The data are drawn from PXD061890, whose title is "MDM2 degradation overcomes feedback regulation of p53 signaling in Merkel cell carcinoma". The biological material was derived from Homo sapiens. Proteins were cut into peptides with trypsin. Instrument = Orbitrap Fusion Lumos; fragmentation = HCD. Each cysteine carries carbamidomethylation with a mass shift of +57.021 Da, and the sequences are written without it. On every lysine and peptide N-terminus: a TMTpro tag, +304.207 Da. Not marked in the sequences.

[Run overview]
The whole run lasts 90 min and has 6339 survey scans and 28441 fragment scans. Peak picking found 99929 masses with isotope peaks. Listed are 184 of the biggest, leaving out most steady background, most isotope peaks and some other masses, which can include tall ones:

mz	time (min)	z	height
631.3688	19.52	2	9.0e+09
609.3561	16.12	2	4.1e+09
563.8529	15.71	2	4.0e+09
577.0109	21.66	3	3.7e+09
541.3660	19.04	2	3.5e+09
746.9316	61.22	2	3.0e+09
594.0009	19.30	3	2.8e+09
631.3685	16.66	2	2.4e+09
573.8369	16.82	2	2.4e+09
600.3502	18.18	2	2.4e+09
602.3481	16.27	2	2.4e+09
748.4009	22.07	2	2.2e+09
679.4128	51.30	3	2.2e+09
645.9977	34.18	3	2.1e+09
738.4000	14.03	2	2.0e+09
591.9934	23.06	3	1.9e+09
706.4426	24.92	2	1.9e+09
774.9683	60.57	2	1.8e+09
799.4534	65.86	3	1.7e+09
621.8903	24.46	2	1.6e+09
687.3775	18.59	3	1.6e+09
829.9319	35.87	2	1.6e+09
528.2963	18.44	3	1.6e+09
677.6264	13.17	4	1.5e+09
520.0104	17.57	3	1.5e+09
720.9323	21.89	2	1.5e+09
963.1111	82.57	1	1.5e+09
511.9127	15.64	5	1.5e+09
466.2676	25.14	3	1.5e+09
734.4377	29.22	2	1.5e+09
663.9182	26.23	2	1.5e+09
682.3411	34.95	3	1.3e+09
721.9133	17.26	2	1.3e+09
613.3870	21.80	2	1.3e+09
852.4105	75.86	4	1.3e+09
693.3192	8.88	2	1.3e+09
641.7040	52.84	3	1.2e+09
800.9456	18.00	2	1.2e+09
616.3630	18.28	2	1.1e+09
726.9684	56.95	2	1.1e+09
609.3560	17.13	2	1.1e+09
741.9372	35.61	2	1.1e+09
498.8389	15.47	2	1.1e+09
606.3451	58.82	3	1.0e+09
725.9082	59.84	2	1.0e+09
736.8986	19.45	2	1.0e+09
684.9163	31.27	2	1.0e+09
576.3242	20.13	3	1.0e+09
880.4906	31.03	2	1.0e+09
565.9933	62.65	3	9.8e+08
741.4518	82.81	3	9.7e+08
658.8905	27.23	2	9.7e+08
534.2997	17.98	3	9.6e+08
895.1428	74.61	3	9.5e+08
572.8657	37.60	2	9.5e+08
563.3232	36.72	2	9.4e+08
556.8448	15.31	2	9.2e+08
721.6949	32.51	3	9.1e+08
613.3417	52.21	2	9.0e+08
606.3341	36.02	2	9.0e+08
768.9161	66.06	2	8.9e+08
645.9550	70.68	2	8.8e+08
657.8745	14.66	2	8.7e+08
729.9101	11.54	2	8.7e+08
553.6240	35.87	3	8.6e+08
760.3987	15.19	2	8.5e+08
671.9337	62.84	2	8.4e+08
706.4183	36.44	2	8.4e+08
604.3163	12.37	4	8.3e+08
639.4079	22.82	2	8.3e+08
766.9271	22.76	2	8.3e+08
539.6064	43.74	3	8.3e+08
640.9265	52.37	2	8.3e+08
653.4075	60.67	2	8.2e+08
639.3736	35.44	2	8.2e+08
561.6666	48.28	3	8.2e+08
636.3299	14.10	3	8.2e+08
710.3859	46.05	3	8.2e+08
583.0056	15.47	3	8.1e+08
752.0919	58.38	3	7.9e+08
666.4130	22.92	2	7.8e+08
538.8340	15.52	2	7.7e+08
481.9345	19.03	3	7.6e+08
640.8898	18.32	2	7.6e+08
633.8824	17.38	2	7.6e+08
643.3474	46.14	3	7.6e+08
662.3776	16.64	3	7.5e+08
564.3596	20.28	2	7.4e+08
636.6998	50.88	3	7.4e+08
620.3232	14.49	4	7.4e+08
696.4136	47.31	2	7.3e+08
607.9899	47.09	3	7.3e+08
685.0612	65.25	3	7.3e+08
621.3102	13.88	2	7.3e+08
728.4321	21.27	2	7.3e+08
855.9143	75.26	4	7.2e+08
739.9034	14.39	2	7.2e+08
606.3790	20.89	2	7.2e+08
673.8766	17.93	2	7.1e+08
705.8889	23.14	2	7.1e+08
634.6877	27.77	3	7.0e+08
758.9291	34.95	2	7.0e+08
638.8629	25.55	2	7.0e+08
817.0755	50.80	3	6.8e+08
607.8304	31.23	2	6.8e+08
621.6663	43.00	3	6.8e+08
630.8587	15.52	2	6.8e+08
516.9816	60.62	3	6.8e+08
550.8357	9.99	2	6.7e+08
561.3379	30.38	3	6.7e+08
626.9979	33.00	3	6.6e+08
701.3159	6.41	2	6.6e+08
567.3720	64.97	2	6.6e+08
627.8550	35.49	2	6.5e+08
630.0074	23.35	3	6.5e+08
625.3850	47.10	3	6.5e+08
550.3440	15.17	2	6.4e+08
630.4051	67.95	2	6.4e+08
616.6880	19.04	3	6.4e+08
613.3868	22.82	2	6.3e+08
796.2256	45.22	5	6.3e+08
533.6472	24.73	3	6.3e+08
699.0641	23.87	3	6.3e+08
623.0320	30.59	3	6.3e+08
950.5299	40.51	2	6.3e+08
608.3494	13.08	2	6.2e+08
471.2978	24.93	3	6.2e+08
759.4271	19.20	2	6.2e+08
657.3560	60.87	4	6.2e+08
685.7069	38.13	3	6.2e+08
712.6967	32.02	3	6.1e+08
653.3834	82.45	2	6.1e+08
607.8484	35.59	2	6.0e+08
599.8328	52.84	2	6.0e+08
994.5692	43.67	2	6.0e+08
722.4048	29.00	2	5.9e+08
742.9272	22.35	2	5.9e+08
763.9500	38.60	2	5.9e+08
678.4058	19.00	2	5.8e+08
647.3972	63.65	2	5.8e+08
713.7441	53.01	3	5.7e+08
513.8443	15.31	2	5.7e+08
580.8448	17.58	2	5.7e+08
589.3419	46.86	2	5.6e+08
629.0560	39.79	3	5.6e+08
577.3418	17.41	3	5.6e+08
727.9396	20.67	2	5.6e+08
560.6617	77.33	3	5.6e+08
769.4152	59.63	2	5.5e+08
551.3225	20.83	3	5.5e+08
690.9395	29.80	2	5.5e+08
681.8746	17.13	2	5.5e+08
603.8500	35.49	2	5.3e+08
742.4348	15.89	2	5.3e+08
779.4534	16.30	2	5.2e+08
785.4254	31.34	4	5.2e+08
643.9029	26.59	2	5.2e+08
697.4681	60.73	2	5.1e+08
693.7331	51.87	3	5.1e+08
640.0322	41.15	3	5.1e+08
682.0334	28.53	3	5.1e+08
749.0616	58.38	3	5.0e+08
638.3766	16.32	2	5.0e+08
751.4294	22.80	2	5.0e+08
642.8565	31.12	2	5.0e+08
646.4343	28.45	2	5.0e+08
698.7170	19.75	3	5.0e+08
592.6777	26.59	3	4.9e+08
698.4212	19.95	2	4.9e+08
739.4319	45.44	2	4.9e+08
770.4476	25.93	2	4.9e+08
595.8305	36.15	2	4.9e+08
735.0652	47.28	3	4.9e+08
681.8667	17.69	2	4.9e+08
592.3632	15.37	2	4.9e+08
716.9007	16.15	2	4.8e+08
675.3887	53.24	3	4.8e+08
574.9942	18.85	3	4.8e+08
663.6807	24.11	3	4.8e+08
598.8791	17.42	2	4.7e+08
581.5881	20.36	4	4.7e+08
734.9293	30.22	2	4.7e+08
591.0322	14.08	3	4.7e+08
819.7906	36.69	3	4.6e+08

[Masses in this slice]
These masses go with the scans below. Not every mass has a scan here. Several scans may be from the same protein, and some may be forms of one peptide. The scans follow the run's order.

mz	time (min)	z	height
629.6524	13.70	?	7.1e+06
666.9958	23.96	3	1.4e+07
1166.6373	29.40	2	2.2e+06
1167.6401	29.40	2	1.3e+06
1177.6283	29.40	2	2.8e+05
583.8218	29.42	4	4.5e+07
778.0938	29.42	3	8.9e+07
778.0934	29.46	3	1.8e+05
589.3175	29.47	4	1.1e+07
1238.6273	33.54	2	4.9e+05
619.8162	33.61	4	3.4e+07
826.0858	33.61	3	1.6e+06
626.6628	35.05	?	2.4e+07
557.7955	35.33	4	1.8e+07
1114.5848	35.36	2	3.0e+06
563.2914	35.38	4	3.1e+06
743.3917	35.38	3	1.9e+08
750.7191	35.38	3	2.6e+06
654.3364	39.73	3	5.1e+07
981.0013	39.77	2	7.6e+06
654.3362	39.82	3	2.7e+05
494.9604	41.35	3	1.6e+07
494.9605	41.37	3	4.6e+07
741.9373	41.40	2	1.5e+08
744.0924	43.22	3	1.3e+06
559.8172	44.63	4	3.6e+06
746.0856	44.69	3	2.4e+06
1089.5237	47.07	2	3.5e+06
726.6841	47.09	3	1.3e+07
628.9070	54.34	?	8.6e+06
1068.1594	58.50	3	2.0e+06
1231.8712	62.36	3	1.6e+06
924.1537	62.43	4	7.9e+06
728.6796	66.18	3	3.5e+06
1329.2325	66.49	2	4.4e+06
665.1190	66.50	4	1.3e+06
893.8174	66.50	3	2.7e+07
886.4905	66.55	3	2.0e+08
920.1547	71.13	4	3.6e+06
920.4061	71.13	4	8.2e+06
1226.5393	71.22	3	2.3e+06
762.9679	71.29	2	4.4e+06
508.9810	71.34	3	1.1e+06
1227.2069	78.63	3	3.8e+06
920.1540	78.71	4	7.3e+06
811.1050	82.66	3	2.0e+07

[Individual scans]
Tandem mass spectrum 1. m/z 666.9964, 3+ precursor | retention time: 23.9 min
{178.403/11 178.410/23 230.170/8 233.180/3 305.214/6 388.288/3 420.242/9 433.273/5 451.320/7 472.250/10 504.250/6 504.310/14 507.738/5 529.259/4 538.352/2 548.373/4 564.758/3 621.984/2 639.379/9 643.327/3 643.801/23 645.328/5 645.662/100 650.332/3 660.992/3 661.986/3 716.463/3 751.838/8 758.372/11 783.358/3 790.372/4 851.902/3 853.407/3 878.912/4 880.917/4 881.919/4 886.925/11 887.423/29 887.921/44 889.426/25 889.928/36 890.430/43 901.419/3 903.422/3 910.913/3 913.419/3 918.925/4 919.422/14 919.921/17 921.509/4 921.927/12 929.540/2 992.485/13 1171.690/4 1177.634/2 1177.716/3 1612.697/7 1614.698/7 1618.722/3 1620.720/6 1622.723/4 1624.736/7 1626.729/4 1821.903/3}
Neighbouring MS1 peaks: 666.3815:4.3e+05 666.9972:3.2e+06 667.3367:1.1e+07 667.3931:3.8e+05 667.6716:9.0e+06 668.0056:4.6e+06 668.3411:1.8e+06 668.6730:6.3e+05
First choice: none found

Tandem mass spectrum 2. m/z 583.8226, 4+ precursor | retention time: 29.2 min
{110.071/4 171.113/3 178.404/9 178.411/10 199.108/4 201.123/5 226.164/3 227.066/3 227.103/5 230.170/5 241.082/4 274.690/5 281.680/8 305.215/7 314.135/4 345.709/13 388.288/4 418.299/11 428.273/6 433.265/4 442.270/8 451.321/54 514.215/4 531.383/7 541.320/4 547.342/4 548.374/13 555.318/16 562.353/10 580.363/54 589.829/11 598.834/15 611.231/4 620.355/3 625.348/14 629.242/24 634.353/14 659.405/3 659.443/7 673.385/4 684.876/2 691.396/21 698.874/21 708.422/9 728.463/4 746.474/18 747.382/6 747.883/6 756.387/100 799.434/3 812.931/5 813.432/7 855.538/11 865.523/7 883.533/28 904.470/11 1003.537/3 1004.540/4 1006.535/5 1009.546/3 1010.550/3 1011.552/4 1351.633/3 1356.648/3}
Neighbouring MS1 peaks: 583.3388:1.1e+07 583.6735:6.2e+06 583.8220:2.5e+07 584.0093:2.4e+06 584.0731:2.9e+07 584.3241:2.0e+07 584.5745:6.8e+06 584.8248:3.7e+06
First choice: LIQSHPESAEDLQEK
Posterior probability: 0.99
Competing matches: nothing close
What each peak is:
110.071,imm. H
199.108,int. PE-CO
226.164,y1++
227.103,int. PE
281.680,y2-H2O++
305.215,tag ion
314.135,int. PES
345.709,y3-H2O++
418.299,b1
433.265,b5-H2O++
442.270,b5++
451.321,y1
514.215,int. PESAE
531.383,b2
555.318,b7++
562.353,y2-H2O
580.363,y2
589.829,b8-H2O++
598.834,b8++
625.348,b9-H2O++
629.242,int. PESAED
634.353,b9++
659.443,b3
691.396,y3-NH3
698.874,b10++
708.422,y3
728.463,b4-H2O
746.474,b4
747.382,b11-H2O++
747.883,b11-H2O++ M+1
756.387,b11++
812.931,b12++
813.432,b12++ M+1
855.538,a5
865.523,b5-H2O
883.533,b5

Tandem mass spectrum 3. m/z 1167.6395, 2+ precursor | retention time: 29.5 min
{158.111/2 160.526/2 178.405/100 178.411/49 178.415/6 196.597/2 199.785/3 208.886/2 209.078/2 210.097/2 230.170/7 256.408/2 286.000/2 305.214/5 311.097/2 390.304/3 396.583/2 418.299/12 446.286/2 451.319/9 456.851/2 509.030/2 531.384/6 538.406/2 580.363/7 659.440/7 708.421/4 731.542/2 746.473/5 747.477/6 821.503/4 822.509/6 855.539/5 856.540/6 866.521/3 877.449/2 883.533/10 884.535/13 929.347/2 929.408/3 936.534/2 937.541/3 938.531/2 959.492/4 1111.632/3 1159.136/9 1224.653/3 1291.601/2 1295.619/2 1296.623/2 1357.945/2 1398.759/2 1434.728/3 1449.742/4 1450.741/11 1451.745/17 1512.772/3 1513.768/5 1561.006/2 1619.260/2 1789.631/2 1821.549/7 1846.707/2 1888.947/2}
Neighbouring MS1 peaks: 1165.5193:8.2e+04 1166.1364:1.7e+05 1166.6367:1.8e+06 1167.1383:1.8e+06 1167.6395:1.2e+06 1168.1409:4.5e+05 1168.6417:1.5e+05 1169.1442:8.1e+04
First choice: LIQSHPESAEDLQEK picked at isotope +2
Posterior probability: 0.99
Competing matches: nothing close
What each peak is:
305.214,tag ion
390.304,a1
418.299,b1
451.319,y1
531.384,b2
580.363,y2
659.440,b3
708.421,y3
746.473,b4
747.477,b4 M+1
821.503,y4
822.509,y4 M+1
855.539,a5
856.540,a5 M+1
883.533,b5
884.535,b5 M+1
936.534,y5
937.541,y5 M+1
1449.742,y10
1450.741,y10 M+1
1451.745,y10 M+2

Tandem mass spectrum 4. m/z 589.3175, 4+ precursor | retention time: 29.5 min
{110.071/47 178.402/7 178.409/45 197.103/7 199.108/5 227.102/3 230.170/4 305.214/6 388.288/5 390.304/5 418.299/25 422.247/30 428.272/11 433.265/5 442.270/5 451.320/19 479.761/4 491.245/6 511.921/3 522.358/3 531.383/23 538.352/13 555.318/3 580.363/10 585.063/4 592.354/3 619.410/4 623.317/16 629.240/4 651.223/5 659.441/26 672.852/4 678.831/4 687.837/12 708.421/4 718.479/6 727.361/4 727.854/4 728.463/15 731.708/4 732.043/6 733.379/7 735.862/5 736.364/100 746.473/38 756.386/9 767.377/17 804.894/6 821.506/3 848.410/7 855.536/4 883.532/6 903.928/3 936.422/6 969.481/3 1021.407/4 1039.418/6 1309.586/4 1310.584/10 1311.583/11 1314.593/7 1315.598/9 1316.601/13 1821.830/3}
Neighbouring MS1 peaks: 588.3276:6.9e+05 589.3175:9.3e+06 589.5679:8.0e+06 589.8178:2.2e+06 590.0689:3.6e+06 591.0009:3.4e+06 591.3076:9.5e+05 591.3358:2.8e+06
Compared with scan 2, the neutral mass is about 21.98 Da heavier. Recurring here: scan 2's b3, b4, b5, b5++, b7++, y1, y2 and y3. Moved by the same mass, divided by the ion's charge: scan 2's b11++ to 767.377.
First choice: LIQSHPESAEDLQEK + a sodium ion in place of a proton (+21.982 Da) (site open)
Posterior probability: 0.90
Competing matches: nothing close
What each peak is:
110.071,imm. H
199.108,int. PE-CO
227.102,int. PE
305.214,tag ion
390.304,a1
418.299,b1
433.265,b5-H2O++
442.270,b5++
451.320,y1
479.761,y5++
531.383,b2
555.318,b7++
580.363,y2
585.063,parent-NH3++++
623.317,y8++
651.223,int. PESAED(na)
659.441,b3
678.831,y9-H2O++
687.837,y9++
708.421,y3
718.479,a4
727.361,y10-H2O++
727.854,y10-NH3++
728.463,b4-H2O
736.364,y10++
746.473,b4
767.377,b11++
804.894,y11++
821.506,y4
848.410,y12++
855.536,a5
883.532,b5
903.928,y13-NH3++

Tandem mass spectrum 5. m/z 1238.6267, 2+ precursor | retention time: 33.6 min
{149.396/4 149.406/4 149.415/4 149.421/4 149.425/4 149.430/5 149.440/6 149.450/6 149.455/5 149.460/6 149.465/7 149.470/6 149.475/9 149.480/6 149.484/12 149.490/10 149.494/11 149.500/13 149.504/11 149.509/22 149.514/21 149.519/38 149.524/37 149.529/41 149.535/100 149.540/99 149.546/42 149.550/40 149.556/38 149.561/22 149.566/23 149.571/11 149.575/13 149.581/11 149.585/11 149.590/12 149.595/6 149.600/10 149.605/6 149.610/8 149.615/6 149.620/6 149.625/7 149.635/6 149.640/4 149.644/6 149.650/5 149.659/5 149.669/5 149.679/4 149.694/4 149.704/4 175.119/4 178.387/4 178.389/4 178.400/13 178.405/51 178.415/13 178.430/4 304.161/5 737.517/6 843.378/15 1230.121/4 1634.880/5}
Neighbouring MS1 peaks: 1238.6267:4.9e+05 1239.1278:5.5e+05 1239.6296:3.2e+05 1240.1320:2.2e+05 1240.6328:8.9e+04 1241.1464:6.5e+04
First choice: KFEEFQTDMAAHEER
Posterior probability: 0.90
Competing matches: nothing close
What each peak is:
175.119,y1
304.161,y2
737.517,b1
843.378,y7
1230.121,parent-NH3++

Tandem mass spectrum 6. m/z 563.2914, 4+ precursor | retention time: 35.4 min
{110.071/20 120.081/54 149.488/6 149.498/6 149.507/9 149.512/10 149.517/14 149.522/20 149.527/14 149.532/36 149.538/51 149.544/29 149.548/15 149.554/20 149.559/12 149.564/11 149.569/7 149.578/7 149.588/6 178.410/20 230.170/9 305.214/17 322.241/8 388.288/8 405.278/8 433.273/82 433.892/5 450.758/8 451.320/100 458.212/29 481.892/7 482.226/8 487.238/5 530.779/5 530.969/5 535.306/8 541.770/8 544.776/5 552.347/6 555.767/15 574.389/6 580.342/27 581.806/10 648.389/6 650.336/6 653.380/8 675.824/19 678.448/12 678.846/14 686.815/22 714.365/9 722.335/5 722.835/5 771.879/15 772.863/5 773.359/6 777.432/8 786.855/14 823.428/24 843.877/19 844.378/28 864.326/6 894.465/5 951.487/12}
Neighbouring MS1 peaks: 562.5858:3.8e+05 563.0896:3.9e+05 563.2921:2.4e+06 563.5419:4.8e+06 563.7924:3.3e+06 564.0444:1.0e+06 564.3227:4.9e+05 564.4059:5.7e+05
First choice: QFQDAGHFDAENIK plus a sodium ion in place of a proton (+21.982 Da), site not determined
Posterior probability: 0.90
Competing matches: nothing close
What each peak is:
110.071,imm. H
120.081,imm. F
305.214,tag ion
405.278,a1
433.273,b1
433.892,y8+++
451.320,y1
544.776,b7++
552.347,a2
580.342,b2
581.806,y7++
650.336,y8++
678.448,y3
678.846,y9++
686.815,b9++
714.365,y10++
722.335,b10++
722.835,b10++ M+1
771.879,y11++
786.855,b11++
823.428,b4
843.877,b12++
844.378,b12++ M+1
894.465,b5
951.487,b6

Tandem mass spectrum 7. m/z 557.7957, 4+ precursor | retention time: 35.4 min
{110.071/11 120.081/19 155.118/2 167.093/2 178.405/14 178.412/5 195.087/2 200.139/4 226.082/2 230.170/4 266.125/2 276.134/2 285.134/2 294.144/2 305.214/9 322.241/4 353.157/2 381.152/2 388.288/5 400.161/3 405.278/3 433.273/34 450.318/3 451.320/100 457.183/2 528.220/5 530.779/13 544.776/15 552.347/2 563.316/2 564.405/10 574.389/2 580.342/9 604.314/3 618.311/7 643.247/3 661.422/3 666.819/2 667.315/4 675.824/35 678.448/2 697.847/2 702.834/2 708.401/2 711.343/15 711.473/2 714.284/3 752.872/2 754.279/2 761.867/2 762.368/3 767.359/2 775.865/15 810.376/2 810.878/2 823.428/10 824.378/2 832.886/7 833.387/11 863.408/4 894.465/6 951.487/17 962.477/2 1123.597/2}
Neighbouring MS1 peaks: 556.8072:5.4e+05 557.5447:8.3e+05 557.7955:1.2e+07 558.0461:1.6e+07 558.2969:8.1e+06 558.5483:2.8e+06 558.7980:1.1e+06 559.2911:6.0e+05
Against scan 6, this peptide measures about 21.98 Da lighter. Recurring here: that scan's b1, b2, b4, b5, b6, b7++, y1 and y3. Moved by the same mass, divided by the ion's charge: scan 6's b9++ to 675.824, b10++ to 711.343, b11++ to 775.865, b12++ to 832.886.
First choice: QFQDAGHFDAENIK
Posterior probability: 0.99
Competing matches: nothing close
What each peak is:
110.071,imm. H
120.081,imm. F
167.093,int. GH-CO
195.087,int. GH
266.125,int. AGH
276.134,int. FQ
285.134,int. HF
305.214,tag ion
381.152,int. DAGH
400.161,int. HFD
405.278,a1
433.273,b1
451.320,y1
457.183,int. GHFD
544.776,b7++
552.347,a2
563.316,b2-NH3
564.405,y2
580.342,b2
618.311,b8++
661.422,y3-NH3
666.819,b9-H2O++
667.315,b9-NH3++
675.824,b9++
678.448,y3
702.834,b10-NH3++
708.401,b3
711.343,b10++
775.865,b11++
823.428,b4
824.378,b12-NH3++
832.886,b12++
833.387,b12++ M+1
894.465,b5
951.487,b6
1123.597,y7-NH3

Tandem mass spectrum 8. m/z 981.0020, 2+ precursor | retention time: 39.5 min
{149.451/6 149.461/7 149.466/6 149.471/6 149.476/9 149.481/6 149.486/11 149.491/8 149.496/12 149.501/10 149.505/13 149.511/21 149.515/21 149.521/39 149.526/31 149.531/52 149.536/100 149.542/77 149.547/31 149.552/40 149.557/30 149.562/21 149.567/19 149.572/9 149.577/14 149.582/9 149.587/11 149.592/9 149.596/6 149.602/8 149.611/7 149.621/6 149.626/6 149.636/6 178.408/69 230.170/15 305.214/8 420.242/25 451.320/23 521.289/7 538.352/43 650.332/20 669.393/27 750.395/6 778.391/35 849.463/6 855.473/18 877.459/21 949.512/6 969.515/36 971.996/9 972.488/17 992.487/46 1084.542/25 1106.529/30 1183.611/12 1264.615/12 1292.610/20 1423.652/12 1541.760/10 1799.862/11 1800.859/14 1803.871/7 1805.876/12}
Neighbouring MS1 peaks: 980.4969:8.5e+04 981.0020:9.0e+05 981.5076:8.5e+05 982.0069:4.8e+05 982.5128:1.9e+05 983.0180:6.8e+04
First choice: DTEQVDNWMSK
Posterior probability: 0.99
Competing matches: nothing close
What each peak is:
305.214,tag ion
420.242,b1
451.320,y1
521.289,b2
538.352,y2
650.332,b3
669.393,y3
750.395,a4
778.391,b4
849.463,a5
855.473,y4
877.459,b5
969.515,y5
971.996,parent-H2O++
972.488,parent-NH3++
992.487,b6
1084.542,y6
1106.529,b7
1183.611,y7
1264.615,a8
1292.610,b8
1423.652,b9
1541.760,y10

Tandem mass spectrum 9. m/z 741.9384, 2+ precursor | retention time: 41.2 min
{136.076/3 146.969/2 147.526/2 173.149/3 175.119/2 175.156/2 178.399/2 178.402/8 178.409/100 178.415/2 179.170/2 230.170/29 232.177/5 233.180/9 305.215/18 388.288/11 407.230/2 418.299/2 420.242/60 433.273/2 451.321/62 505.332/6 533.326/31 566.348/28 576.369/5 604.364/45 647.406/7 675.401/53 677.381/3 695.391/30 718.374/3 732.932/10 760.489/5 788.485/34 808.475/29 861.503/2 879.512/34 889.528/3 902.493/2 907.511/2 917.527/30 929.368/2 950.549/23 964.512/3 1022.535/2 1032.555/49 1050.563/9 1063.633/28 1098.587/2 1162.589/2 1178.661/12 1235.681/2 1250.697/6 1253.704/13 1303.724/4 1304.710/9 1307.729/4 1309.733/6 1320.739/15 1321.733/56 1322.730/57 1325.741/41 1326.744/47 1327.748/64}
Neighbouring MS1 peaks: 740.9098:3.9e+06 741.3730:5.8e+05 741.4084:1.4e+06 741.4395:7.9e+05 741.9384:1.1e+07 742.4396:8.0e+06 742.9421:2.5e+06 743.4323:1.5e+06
First choice: DLAALEDK
Posterior probability: 0.99
Competing matches: nothing close
What each peak is:
305.215,tag ion
420.242,b1
451.321,y1
505.332,a2
533.326,b2
566.348,y2
576.369,a3
604.364,b3
647.406,a4
675.401,b4
677.381,y3-H2O
695.391,y3
732.932,parent-H2O++
760.489,a5
788.485,b5
808.475,y4
861.503,y5-H2O
879.512,y5
889.528,a6
917.527,b6
950.549,y6
1032.555,b7
1063.633,y7

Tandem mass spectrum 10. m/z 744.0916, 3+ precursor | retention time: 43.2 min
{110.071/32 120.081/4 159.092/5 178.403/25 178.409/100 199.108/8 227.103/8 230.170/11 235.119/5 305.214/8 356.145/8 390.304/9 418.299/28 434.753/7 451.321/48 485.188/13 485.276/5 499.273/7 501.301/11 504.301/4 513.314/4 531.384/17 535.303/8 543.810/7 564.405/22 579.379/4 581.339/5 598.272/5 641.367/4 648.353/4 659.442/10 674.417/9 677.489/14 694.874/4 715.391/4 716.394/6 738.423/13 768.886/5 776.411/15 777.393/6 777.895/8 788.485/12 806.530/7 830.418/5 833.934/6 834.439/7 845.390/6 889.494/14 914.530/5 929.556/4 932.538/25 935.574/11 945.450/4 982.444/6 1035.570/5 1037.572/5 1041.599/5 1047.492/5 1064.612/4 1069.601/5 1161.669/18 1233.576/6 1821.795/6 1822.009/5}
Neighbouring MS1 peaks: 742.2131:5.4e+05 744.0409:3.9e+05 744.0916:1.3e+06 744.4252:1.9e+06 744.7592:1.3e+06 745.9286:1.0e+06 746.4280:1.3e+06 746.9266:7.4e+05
First choice: no peptide assigned

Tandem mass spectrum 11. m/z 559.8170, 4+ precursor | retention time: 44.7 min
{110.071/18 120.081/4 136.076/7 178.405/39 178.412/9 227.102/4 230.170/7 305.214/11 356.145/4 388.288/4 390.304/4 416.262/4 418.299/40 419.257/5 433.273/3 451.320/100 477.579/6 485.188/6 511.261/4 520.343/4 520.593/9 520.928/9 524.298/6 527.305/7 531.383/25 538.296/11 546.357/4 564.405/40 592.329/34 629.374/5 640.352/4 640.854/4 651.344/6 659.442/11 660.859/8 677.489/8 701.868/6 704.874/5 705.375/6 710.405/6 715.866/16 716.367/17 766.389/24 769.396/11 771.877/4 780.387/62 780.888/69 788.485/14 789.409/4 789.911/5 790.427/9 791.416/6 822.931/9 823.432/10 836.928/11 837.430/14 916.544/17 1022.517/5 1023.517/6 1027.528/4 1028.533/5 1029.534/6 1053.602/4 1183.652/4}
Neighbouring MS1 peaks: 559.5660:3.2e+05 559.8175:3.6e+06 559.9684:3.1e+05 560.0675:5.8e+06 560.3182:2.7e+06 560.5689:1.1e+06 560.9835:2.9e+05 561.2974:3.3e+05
First choice: LIQEQHPEEELIK with a sodium ion in place of a proton (+21.982 Da) (unlocalised)
Posterior probability: 0.90
Competing matches: nothing close
What each peak is:
110.071,imm. H
305.214,tag ion
390.304,a1
418.299,b1
451.320,y1
527.305,b6++
531.383,b2
564.405,y2
592.329,y7++
651.344,b8++
659.442,b3
660.859,y8++
677.489,y3
715.866,b9++
716.367,b9++ M+1
771.877,b10-NH3++
780.387,b10++
780.888,b10++ M+1
788.485,b4
789.409,y10++
789.911,y10++ M+1
836.928,b11++
837.430,b11++ M+1
916.544,b5
1053.602,b6
1183.652,y7

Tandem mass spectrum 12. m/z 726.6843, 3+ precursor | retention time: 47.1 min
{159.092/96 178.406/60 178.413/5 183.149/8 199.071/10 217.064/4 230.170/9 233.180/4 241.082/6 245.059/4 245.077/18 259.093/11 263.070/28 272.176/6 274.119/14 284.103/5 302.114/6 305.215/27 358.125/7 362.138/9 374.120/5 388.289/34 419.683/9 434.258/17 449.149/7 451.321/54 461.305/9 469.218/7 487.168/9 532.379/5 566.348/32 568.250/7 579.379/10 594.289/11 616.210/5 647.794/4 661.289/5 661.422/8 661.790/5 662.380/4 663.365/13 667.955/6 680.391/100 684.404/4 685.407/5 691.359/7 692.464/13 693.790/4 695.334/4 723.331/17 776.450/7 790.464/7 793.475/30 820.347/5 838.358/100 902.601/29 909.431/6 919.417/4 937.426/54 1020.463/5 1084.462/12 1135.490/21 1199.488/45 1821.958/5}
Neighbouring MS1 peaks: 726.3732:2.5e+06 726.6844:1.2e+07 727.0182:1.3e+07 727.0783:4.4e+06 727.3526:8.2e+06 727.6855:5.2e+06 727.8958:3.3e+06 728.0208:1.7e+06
First choice: ECEDVM(ox)DWINDK
Posterior probability: 0.99
Competing matches: nothing close
What each peak is:
159.092,imm. W
245.077,int. ED
263.070,int. M(ox)D
274.119,int. DW-CO
302.114,int. DW
305.215,tag ion
362.138,int. DVM(ox)
434.258,b1
449.149,int. M(ox)DW
451.321,y1
566.348,y2
594.289,b2
662.380,y3-H2O
663.365,y3-NH3
680.391,y3
695.334,a3
723.331,b3
776.450,y4-NH3
793.475,y4
820.347,b4-H2O
838.358,b4
909.431,a5
919.417,b5-H2O
937.426,b5
1020.463,b6-CH4SO
1084.462,b6
1135.490,b7-CH4SO
1199.488,b7

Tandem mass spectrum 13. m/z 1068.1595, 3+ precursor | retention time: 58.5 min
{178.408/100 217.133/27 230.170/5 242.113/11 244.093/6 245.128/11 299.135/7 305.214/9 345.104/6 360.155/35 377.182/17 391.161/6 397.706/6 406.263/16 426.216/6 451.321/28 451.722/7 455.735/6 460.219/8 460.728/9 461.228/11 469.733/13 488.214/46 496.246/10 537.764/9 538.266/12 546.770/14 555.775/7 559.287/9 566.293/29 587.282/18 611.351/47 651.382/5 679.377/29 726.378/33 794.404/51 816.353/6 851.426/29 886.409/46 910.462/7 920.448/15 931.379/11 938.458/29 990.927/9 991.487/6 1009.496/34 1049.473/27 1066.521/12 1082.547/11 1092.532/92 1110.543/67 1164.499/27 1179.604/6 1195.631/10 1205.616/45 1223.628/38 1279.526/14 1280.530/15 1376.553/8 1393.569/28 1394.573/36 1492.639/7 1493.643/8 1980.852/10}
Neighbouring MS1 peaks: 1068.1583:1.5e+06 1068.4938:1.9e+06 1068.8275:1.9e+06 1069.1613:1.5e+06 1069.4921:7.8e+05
First choice: TCLDGSATIPFDQVNDDYCDCK
Posterior probability: 0.99
Competing matches: nothing close
What each peak is:
217.133,int. PF-CO
244.093,int. DQ
245.128,int. PF
305.214,tag ion
345.104,int. NDD
360.155,int. PFD
391.161,int. FDQ
406.263,b1
451.321,y1
488.214,int. PFDQ
566.293,b2
587.282,int. PFDQV
611.351,y2
651.382,a3
679.377,b3
726.378,y3
794.404,b4
851.426,b5
886.409,y4
910.462,a6
920.448,b6-H2O
938.458,b6
991.487,b7-H2O
1009.496,b7
1049.473,y5
1082.547,a8
1092.532,b8-H2O
1110.543,b8
1164.499,y6
1195.631,a9
1205.616,b9-H2O
1223.628,b9
1279.526,y7
1280.530,y7 M+1
1376.553,y8-NH3
1393.569,y8
1394.573,y8 M+1
1492.639,y9
1493.643,y9 M+1

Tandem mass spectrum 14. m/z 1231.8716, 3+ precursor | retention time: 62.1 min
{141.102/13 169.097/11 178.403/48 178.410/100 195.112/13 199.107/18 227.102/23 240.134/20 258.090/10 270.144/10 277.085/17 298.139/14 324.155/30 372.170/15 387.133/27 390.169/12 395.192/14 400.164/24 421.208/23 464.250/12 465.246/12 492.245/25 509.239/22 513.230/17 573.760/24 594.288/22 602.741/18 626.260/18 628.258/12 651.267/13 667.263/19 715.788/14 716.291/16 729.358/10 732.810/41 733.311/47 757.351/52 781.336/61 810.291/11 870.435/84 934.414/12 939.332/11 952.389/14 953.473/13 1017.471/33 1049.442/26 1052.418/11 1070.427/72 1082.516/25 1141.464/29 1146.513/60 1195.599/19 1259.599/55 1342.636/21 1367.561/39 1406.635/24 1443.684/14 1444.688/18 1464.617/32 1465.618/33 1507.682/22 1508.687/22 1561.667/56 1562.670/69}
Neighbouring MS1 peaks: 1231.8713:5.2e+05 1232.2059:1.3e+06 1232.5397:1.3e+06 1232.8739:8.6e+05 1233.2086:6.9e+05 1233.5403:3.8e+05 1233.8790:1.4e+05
First choice: CEYLM(ox)ELM(ox)TPAACPEPPPEAPTEDDHDEL
Posterior probability: 0.99
Competing matches: nothing close
What each peak is:
141.102,int. PA-CO
169.097,int. PA
195.112,int. PP
199.107,int. TP
227.102,int. PE
240.134,int. PAA
258.090,int. CP
270.144,int. TPA
277.085,int. M(ox)E
298.139,int. PEA
324.155,int. PEP
387.133,int. CPE
390.169,int. LM(ox)E
395.192,int. PPEA
400.164,int. PAAC
421.208,int. PEPP
465.246,b1
492.245,int. PPPEA
513.230,y4
594.288,b2
626.260,int. PAACPE
628.258,y5
729.358,a3
732.810,y13++
733.311,y13++ M+1
757.351,b3
781.336,y14++
870.435,b4
953.473,b5-CH4SO
1017.471,b5
1052.418,y9-H2O
1070.427,y9
1082.516,b6-CH4SO
1141.464,y10
1146.513,b6
1195.599,b7-CH4SO
1259.599,b7
1342.636,b8-CH4SO
1367.561,y12
1406.635,b8
1443.684,b9-CH4SO
1444.688,b9-CH4SO M+1
1464.617,y13
1465.618,y13 M+1
1507.682,b9
1508.687,b9 M+1
1561.667,y14
1562.670,y14 M+1

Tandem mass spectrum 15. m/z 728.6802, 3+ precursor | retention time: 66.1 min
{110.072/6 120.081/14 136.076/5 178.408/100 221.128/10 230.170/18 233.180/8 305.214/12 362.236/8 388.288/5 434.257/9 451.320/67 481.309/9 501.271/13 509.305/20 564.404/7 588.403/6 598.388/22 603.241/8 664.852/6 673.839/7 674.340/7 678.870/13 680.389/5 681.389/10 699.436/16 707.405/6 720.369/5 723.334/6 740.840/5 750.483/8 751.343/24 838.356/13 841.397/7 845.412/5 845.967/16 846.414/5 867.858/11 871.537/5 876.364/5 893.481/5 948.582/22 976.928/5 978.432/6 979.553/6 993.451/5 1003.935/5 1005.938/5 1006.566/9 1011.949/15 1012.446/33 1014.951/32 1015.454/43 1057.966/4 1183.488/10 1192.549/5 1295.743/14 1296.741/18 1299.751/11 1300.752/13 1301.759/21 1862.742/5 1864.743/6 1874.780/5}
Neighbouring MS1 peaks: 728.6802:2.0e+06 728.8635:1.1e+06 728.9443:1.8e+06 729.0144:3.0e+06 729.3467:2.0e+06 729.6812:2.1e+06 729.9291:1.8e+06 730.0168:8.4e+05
First choice: ECEDVMDWINDK + a sodium ion in place of a proton (+21.982 Da) (site open)
Posterior probability: 0.40
Competing matches: nothing close
What each peak is:
305.214,tag ion
434.257,b1
451.320,y1
673.839,y8++
674.340,y8++ M+1
680.389,y3
723.334,b3
838.356,b4
979.553,y5

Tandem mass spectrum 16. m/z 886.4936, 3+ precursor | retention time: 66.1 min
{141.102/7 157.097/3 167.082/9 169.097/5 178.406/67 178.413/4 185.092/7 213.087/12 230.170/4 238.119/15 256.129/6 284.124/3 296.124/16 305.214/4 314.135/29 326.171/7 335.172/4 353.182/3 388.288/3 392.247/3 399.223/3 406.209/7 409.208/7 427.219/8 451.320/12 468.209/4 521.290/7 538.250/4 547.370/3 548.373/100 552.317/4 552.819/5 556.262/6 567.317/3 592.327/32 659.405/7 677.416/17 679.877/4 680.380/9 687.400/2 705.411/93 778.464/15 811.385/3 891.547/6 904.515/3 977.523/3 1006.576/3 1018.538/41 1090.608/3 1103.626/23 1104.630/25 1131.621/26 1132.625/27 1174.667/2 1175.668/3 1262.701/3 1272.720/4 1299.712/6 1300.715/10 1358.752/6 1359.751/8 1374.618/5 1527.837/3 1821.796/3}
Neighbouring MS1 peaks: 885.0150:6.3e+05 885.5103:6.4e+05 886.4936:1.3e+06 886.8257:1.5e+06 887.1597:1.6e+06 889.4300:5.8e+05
First choice: SEALPTDLPAPSAPDLTEPK
Posterior probability: 0.99
Competing matches: nothing close
What each peak is:
141.102,int. PA-CO
157.097,int. PS-CO
167.082,int. PS-H2O
169.097,int. PA
185.092,int. PS
213.087,int. PD
238.119,int. APS-H2O
256.129,int. APS
284.124,int. APD
296.124,int. PTD-H2O
305.214,tag ion
314.135,int. PTD
326.171,int. DLP
353.182,int. PAPS
392.247,b1
427.219,int. LPTD
451.320,y1
468.209,int. PSAPD
521.290,b2
548.373,y2
552.317,y7++
552.819,y7++ M+1
556.262,int. PDLTE
592.327,b3
659.405,y3-H2O
677.416,y3
679.877,y10++
687.400,b4-H2O
705.411,b4
778.464,y4
891.547,y5
1006.576,y6
1018.538,b7
1103.626,y7
1104.630,y7 M+1
1131.621,b8
1132.625,b8 M+1
1174.667,y8
1175.668,y8 M+1
1299.712,b10
1358.752,y10
1359.751,y10 M+1

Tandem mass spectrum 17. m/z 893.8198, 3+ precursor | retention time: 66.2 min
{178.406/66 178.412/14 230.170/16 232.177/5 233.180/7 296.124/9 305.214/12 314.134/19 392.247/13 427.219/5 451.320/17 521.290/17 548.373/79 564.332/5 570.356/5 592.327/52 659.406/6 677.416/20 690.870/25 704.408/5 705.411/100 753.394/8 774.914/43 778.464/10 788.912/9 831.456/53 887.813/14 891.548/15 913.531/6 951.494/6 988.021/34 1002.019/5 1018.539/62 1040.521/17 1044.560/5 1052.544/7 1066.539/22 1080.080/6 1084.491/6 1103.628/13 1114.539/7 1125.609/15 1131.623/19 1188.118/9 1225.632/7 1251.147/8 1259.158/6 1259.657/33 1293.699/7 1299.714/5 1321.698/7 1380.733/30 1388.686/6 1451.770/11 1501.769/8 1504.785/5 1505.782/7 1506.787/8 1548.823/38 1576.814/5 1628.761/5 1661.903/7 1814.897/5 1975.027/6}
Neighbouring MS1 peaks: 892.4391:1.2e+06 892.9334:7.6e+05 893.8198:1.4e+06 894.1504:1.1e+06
First choice: no peptide assigned

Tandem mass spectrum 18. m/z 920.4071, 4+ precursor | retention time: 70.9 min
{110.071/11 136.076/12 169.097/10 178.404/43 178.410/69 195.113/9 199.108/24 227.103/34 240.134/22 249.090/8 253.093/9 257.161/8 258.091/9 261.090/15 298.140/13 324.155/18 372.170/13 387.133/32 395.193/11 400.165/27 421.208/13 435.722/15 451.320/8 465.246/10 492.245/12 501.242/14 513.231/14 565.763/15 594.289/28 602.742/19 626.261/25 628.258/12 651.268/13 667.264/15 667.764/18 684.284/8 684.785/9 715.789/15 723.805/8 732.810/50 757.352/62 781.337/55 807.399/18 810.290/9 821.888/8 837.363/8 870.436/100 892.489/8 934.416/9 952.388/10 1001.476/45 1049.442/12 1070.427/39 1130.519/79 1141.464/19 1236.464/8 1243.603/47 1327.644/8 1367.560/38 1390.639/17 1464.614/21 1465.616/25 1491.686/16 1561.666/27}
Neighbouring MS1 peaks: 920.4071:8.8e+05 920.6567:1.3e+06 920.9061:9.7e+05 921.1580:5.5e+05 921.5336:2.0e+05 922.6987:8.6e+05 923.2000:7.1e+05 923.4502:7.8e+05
First choice: CEYLMELM(ox)TPAACPEPPPEAPTEDDHDEL picked at isotope +1
Posterior probability: 0.99
Competing matches: nothing close
What each peak is:
110.071,imm. H
136.076,imm. Y
169.097,int. PA
195.113,int. PP
199.108,int. TP
227.103,int. PE
240.134,int. PAA
249.090,int. M(ox)T
253.093,int. DH
258.091,int. CP
261.090,int. ME
298.140,int. PEA
324.155,int. PEP
387.133,int. CPE
395.193,int. PPEA
400.165,int. PAAC
421.208,int. PEPP
465.246,b1
492.245,int. PPPEA
513.231,y4
594.289,b2
626.261,int. PAACPE
628.258,y5
684.284,y12++
684.785,y12++ M+1
723.805,y13-H2O++
732.810,y13++
757.352,b3
781.337,y14++
870.436,b4
1001.476,b5
1070.427,y9
1130.519,b6
1141.464,y10
1243.603,b7
1367.560,y12
1390.639,b8
1464.614,y13
1465.616,y13 M+1
1491.686,b9
1561.666,y14

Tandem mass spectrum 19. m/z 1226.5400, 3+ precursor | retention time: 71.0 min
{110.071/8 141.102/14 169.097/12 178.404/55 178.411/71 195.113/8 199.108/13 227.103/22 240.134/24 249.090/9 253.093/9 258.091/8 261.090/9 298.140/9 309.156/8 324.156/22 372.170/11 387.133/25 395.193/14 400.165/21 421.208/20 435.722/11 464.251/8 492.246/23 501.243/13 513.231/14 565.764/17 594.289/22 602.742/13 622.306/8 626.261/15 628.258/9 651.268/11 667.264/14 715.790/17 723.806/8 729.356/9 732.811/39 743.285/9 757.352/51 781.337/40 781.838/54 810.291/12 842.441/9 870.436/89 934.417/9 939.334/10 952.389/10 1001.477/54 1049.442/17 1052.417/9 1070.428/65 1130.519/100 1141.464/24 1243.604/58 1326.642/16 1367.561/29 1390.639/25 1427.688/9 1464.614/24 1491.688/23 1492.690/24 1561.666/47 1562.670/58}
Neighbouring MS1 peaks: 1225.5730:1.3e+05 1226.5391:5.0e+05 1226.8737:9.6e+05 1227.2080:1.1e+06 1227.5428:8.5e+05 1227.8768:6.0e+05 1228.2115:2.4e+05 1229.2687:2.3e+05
Compared with scan 14, the neutral mass is about 15.99 Da lighter. The peaks in common include that scan's y5, y9, y10, y12, y13, y13++, y14 and y14++. Moved by the same mass: scan 14's b5 to 1001.477, b6 to 1130.519, b7 to 1243.604, b8 to 1390.639, b9 to 1491.688.
First choice: CEYLMELM(ox)TPAACPEPPPEAPTEDDHDEL
Posterior probability: 0.99
Competing matches: nothing close
What each peak is:
110.071,imm. H
141.102,int. PA-CO
169.097,int. PA
195.113,int. PP
199.108,int. TP
227.103,int. PE
240.134,int. PAA
249.090,int. M(ox)T
253.093,int. DH
258.091,int. CP
261.090,int. ME
298.140,int. PEA
324.156,int. PEP
387.133,int. CPE
395.193,int. PPEA
400.165,int. PAAC
421.208,int. PEPP
492.246,int. PPPEA
513.231,y4
594.289,b2
626.261,int. PAACPE
628.258,y5
723.806,y13-H2O++
729.356,a3
732.811,y13++
743.285,y6
757.352,b3
781.337,y14++
781.838,y14++ M+1
842.441,a4
870.436,b4
1001.477,b5
1052.417,y9-H2O
1070.428,y9
1130.519,b6
1141.464,y10
1243.604,b7
1326.642,b8-CH4SO
1367.561,y12
1390.639,b8
1427.688,b9-CH4SO
1464.614,y13
1491.688,b9
1492.690,b9 M+1
1561.666,y14
1562.670,y14 M+1

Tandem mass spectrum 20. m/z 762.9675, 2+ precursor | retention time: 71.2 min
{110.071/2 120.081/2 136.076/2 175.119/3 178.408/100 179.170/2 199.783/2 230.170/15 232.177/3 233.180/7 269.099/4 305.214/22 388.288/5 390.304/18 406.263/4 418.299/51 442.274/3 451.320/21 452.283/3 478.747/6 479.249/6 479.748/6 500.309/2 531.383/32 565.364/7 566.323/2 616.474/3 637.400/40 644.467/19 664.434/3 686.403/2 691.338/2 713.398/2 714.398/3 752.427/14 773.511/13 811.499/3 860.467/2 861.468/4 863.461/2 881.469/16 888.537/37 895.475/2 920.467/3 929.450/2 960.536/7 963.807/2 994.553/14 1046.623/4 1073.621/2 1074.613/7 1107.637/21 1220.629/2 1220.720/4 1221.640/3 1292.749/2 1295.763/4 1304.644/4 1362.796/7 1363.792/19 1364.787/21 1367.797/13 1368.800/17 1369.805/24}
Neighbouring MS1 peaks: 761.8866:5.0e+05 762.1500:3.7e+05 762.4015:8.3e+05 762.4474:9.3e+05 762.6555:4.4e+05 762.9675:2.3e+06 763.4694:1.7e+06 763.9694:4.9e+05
First choice: ILIEDWK
Posterior probability: 0.99
Competing matches: nothing close
What each peak is:
305.214,tag ion
390.304,a1
418.299,b1
451.320,y1
531.383,b2
616.474,a3
637.400,y2
644.467,b3
752.427,y3
773.511,b4
863.461,y4-H2O
881.469,y4
888.537,b5
994.553,y5
1046.623,a6
1074.613,b6
1107.637,y6

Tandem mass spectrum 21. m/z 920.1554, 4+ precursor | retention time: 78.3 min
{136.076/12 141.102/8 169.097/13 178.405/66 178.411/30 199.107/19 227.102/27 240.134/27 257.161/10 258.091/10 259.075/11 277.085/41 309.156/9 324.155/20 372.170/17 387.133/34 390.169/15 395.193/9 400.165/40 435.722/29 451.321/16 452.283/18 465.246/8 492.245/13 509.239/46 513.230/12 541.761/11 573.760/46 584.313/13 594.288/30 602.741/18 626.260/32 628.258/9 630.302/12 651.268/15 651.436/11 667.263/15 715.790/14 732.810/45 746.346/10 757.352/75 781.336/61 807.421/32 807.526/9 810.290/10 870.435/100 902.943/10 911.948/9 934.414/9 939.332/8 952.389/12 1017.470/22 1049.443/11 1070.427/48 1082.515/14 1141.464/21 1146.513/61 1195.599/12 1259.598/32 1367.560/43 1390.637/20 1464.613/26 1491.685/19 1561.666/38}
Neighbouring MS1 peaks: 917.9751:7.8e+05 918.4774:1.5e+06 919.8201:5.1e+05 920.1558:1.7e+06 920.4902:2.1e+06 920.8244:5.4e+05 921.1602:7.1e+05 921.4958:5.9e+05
Same neutral mass as scan 19, in a different charge state, but 7 min later. A modification may sit on another residue here, which would move the fragments between the two sites. Shared peaks include scan 19's y5, y9, y10, y12, y13, y13++, y14 and y14++.
First choice: CEYLM(ox)ELMTPAACPEPPPEAPTEDDHDEL
Posterior probability: 0.99
Competing matches: nothing close
What each peak is:
136.076,imm. Y
141.102,int. PA-CO
169.097,int. PA
199.107,int. TP
227.102,int. PE
240.134,int. PAA
258.091,int. CP
259.075,int. M(ox)E-H2O
277.085,int. M(ox)E
324.155,int. PEP
387.133,int. CPE
390.169,int. LM(ox)E
395.193,int. PPEA
400.165,int. PAAC
465.246,b1
492.245,int. PPPEA
513.230,y4
594.288,b2
626.260,int. PAACPE
628.258,y5
732.810,y13++
757.352,b3
781.336,y14++
870.435,b4
1017.470,b5
1070.427,y9
1082.515,b6-CH4SO
1141.464,y10
1146.513,b6
1195.599,b7-CH4SO
1259.598,b7
1367.560,y12
1390.637,b8
1464.613,y13
1491.685,b9
1561.666,y14

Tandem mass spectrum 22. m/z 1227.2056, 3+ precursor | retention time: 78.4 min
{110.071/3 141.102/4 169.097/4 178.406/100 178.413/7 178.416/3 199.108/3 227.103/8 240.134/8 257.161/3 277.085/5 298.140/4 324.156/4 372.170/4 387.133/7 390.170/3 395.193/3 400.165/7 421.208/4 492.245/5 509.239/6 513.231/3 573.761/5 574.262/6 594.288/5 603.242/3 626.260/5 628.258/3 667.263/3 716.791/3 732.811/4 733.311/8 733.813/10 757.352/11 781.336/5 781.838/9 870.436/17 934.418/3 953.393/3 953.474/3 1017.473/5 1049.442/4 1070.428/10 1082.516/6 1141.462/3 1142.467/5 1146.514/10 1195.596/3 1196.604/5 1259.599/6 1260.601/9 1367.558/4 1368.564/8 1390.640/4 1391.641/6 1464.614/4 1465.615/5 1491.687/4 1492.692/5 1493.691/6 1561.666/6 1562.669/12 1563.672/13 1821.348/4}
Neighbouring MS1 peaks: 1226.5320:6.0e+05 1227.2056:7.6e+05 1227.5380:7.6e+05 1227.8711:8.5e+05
First choice: CEYLM(ox)ELMTPAACPEPPPEAPTEDDHDEL picked at isotope +2
Posterior probability: 0.99
Competing matches: nothing close
What each peak is:
110.071,imm. H
240.134,int. PAA
298.140,int. PEA
324.156,int. PEP
387.133,int. CPE
390.170,int. LM(ox)E
395.193,int. PPEA
400.165,int. PAAC
421.208,int. PEPP
492.245,int. PPPEA
513.231,y4
594.288,b2
626.260,int. PAACPE
628.258,y5
732.811,y13++
733.311,y13++ M+1
733.813,y13++ M+2
757.352,b3
781.336,y14++
781.838,y14++ M+1
870.436,b4
953.474,b5-CH4SO
1017.473,b5
1070.428,y9
1082.516,b6-CH4SO
1141.462,y10
1142.467,y10 M+1
1146.514,b6
1195.596,b7-CH4SO
1196.604,b7-CH4SO M+1
1259.599,b7
1260.601,b7 M+1
1367.558,y12
1368.564,y12 M+1
1390.640,b8
1391.641,b8 M+1
1464.614,y13
1465.615,y13 M+1
1491.687,b9
1492.692,b9 M+1
1493.691,b9 M+2
1561.666,y14
1562.669,y14 M+1
1563.672,y14 M+2

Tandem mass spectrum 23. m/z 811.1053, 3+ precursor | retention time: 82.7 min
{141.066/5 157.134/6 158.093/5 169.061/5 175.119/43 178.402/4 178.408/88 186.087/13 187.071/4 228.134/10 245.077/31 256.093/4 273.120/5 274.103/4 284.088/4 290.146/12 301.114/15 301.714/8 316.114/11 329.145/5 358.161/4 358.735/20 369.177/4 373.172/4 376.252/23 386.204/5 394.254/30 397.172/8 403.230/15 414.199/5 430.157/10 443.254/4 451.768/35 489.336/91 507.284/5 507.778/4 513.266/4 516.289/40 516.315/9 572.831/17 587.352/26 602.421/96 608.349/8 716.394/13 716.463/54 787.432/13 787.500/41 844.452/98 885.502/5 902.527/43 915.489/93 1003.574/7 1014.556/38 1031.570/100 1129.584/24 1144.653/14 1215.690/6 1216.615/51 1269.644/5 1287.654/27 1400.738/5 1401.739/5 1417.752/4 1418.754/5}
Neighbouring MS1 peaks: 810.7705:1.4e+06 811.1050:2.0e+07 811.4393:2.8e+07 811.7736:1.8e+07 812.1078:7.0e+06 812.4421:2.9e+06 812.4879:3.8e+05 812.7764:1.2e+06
First choice: ALINADELASDVAGAEALLDR
Posterior probability: 0.99
Competing matches: nothing close
What each peak is:
158.093,y1-NH3
175.119,y1
186.087,int. NA
187.071,int. AD
228.134,int. IN
245.077,int. DE
256.093,int. ASD-H2O
273.120,y2-NH3
274.103,int. ASD
290.146,y2
301.114,int. NAD
316.114,int. ADE
329.145,int. AGAE
358.161,int. DEL
373.172,int. ASDV
376.252,b1
386.204,y3-NH3
403.230,y3
414.199,int. INAD
430.157,int. NADE
489.336,b2
507.778,y10++
516.315,y4
587.352,y5
602.421,b3
716.394,y6
716.463,b4
787.432,y7
787.500,b5
844.452,y8
885.502,b6-NH3
902.527,b6
915.489,y9
1003.574,a7
1014.556,y10
1031.570,b7
1129.584,y11
1144.653,b8
1215.690,b9
1216.615,y12
1269.644,y13-H2O
1287.654,y13
1400.738,y14
1401.739,y14 M+1
1417.752,b11
1418.754,b11 M+1

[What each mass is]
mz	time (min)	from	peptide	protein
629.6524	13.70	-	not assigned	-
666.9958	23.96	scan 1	not assigned	-
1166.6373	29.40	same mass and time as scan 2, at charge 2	LIQSHPESAEDLQEK	SPTAN1
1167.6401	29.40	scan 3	LIQSHPESAEDLQEK picked at isotope +2	SPTAN1
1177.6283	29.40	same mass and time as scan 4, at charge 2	LIQSHPESAEDLQEK with a sodium ion in place of a proton (+21.982 Da); the site is not settled	SPTAN1
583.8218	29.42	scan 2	LIQSHPESAEDLQEK	SPTAN1
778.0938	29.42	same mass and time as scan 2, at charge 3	LIQSHPESAEDLQEK	SPTAN1
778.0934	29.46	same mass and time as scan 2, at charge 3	LIQSHPESAEDLQEK	SPTAN1
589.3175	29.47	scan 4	LIQSHPESAEDLQEK and a sodium ion in place of a proton (+21.982 Da), position not fixed by the fragments	SPTAN1
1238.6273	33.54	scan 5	KFEEFQTDMAAHEER	SPTAN1
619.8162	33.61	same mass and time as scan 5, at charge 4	KFEEFQTDMAAHEER	SPTAN1
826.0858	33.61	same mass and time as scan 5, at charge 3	KFEEFQTDMAAHEER	SPTAN1
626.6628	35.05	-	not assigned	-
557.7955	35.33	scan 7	QFQDAGHFDAENIK	SPTAN1
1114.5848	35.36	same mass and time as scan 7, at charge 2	QFQDAGHFDAENIK	SPTAN1
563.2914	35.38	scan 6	QFQDAGHFDAENIK and a sodium ion in place of a proton (+21.982 Da), position not fixed by the fragments	SPTAN1
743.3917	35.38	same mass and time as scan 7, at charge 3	QFQDAGHFDAENIK	SPTAN1
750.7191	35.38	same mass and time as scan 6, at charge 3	QFQDAGHFDAENIK + a sodium ion in place of a proton (+21.982 Da) (site open)	SPTAN1
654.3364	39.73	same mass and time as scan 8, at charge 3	DTEQVDNWMSK	SPTAN1
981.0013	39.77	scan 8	DTEQVDNWMSK	SPTAN1
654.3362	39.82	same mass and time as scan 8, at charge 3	DTEQVDNWMSK	SPTAN1
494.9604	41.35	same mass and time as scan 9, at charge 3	DLAALEDK	SPTAN1
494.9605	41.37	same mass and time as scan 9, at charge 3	DLAALEDK	SPTAN1
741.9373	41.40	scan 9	DLAALEDK	SPTAN1
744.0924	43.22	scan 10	not assigned	-
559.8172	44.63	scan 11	LIQEQHPEEELIK with a sodium ion in place of a proton (+21.982 Da); the site is not settled	SPTAN1
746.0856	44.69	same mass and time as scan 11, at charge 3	LIQEQHPEEELIK with a sodium ion in place of a proton (+21.982 Da) (unlocalised)	SPTAN1
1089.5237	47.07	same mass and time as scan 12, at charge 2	ECEDVM(ox)DWINDK	SPTAN1
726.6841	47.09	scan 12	ECEDVM(ox)DWINDK	SPTAN1
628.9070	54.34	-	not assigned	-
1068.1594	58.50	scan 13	TCLDGSATIPFDQVNDDYCDCK	PRKCSH
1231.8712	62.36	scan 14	CEYLM(ox)ELM(ox)TPAACPEPPPEAPTEDDHDEL	PRKCSH
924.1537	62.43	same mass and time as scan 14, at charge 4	CEYLM(ox)ELM(ox)TPAACPEPPPEAPTEDDHDEL	PRKCSH
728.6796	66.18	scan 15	ECEDVMDWINDK with a sodium ion in place of a proton (+21.982 Da); the site is not settled (only a guess)	SPTAN1, if the peptide is right
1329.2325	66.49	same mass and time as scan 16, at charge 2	SEALPTDLPAPSAPDLTEPK	PRKCSH
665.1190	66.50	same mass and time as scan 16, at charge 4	SEALPTDLPAPSAPDLTEPK	PRKCSH
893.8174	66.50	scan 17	not assigned	-
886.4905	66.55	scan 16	SEALPTDLPAPSAPDLTEPK	PRKCSH
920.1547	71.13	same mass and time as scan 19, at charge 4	CEYLMELM(ox)TPAACPEPPPEAPTEDDHDEL	PRKCSH
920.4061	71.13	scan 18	CEYLMELM(ox)TPAACPEPPPEAPTEDDHDEL picked at isotope +1	PRKCSH
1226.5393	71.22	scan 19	CEYLMELM(ox)TPAACPEPPPEAPTEDDHDEL	PRKCSH
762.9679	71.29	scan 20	ILIEDWK	PRKCSH
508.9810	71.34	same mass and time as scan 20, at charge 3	ILIEDWK	PRKCSH
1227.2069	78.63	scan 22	CEYLM(ox)ELMTPAACPEPPPEAPTEDDHDEL picked at isotope +2	PRKCSH
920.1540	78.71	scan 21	CEYLM(ox)ELMTPAACPEPPPEAPTEDDHDEL	PRKCSH
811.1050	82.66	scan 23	ALINADELASDVAGAEALLDR	SPTAN1

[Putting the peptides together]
- Scans 2, 3, 4, 5, 6, 7, 8, 9, 11, 12 and 23: 8 peptides of Spectrin alpha chain, non-erythrocytic 1 (SPTAN1, Q13813). These scans cover residues 157-168, 190-204, 215-227, 303-310, 382-402, 475-485, 743-756 and 1299-1313 of its 2472 residues. Scan 15 may belong here too.
- Scans 13, 14, 16, 18, 19, 20, 21 and 22: 4 peptides of Glucosidase 2 subunit beta (PRKCSH, P14314). These scans cover residues 38-59, 143-149, 282-301 and 500-528 of its 528 residues.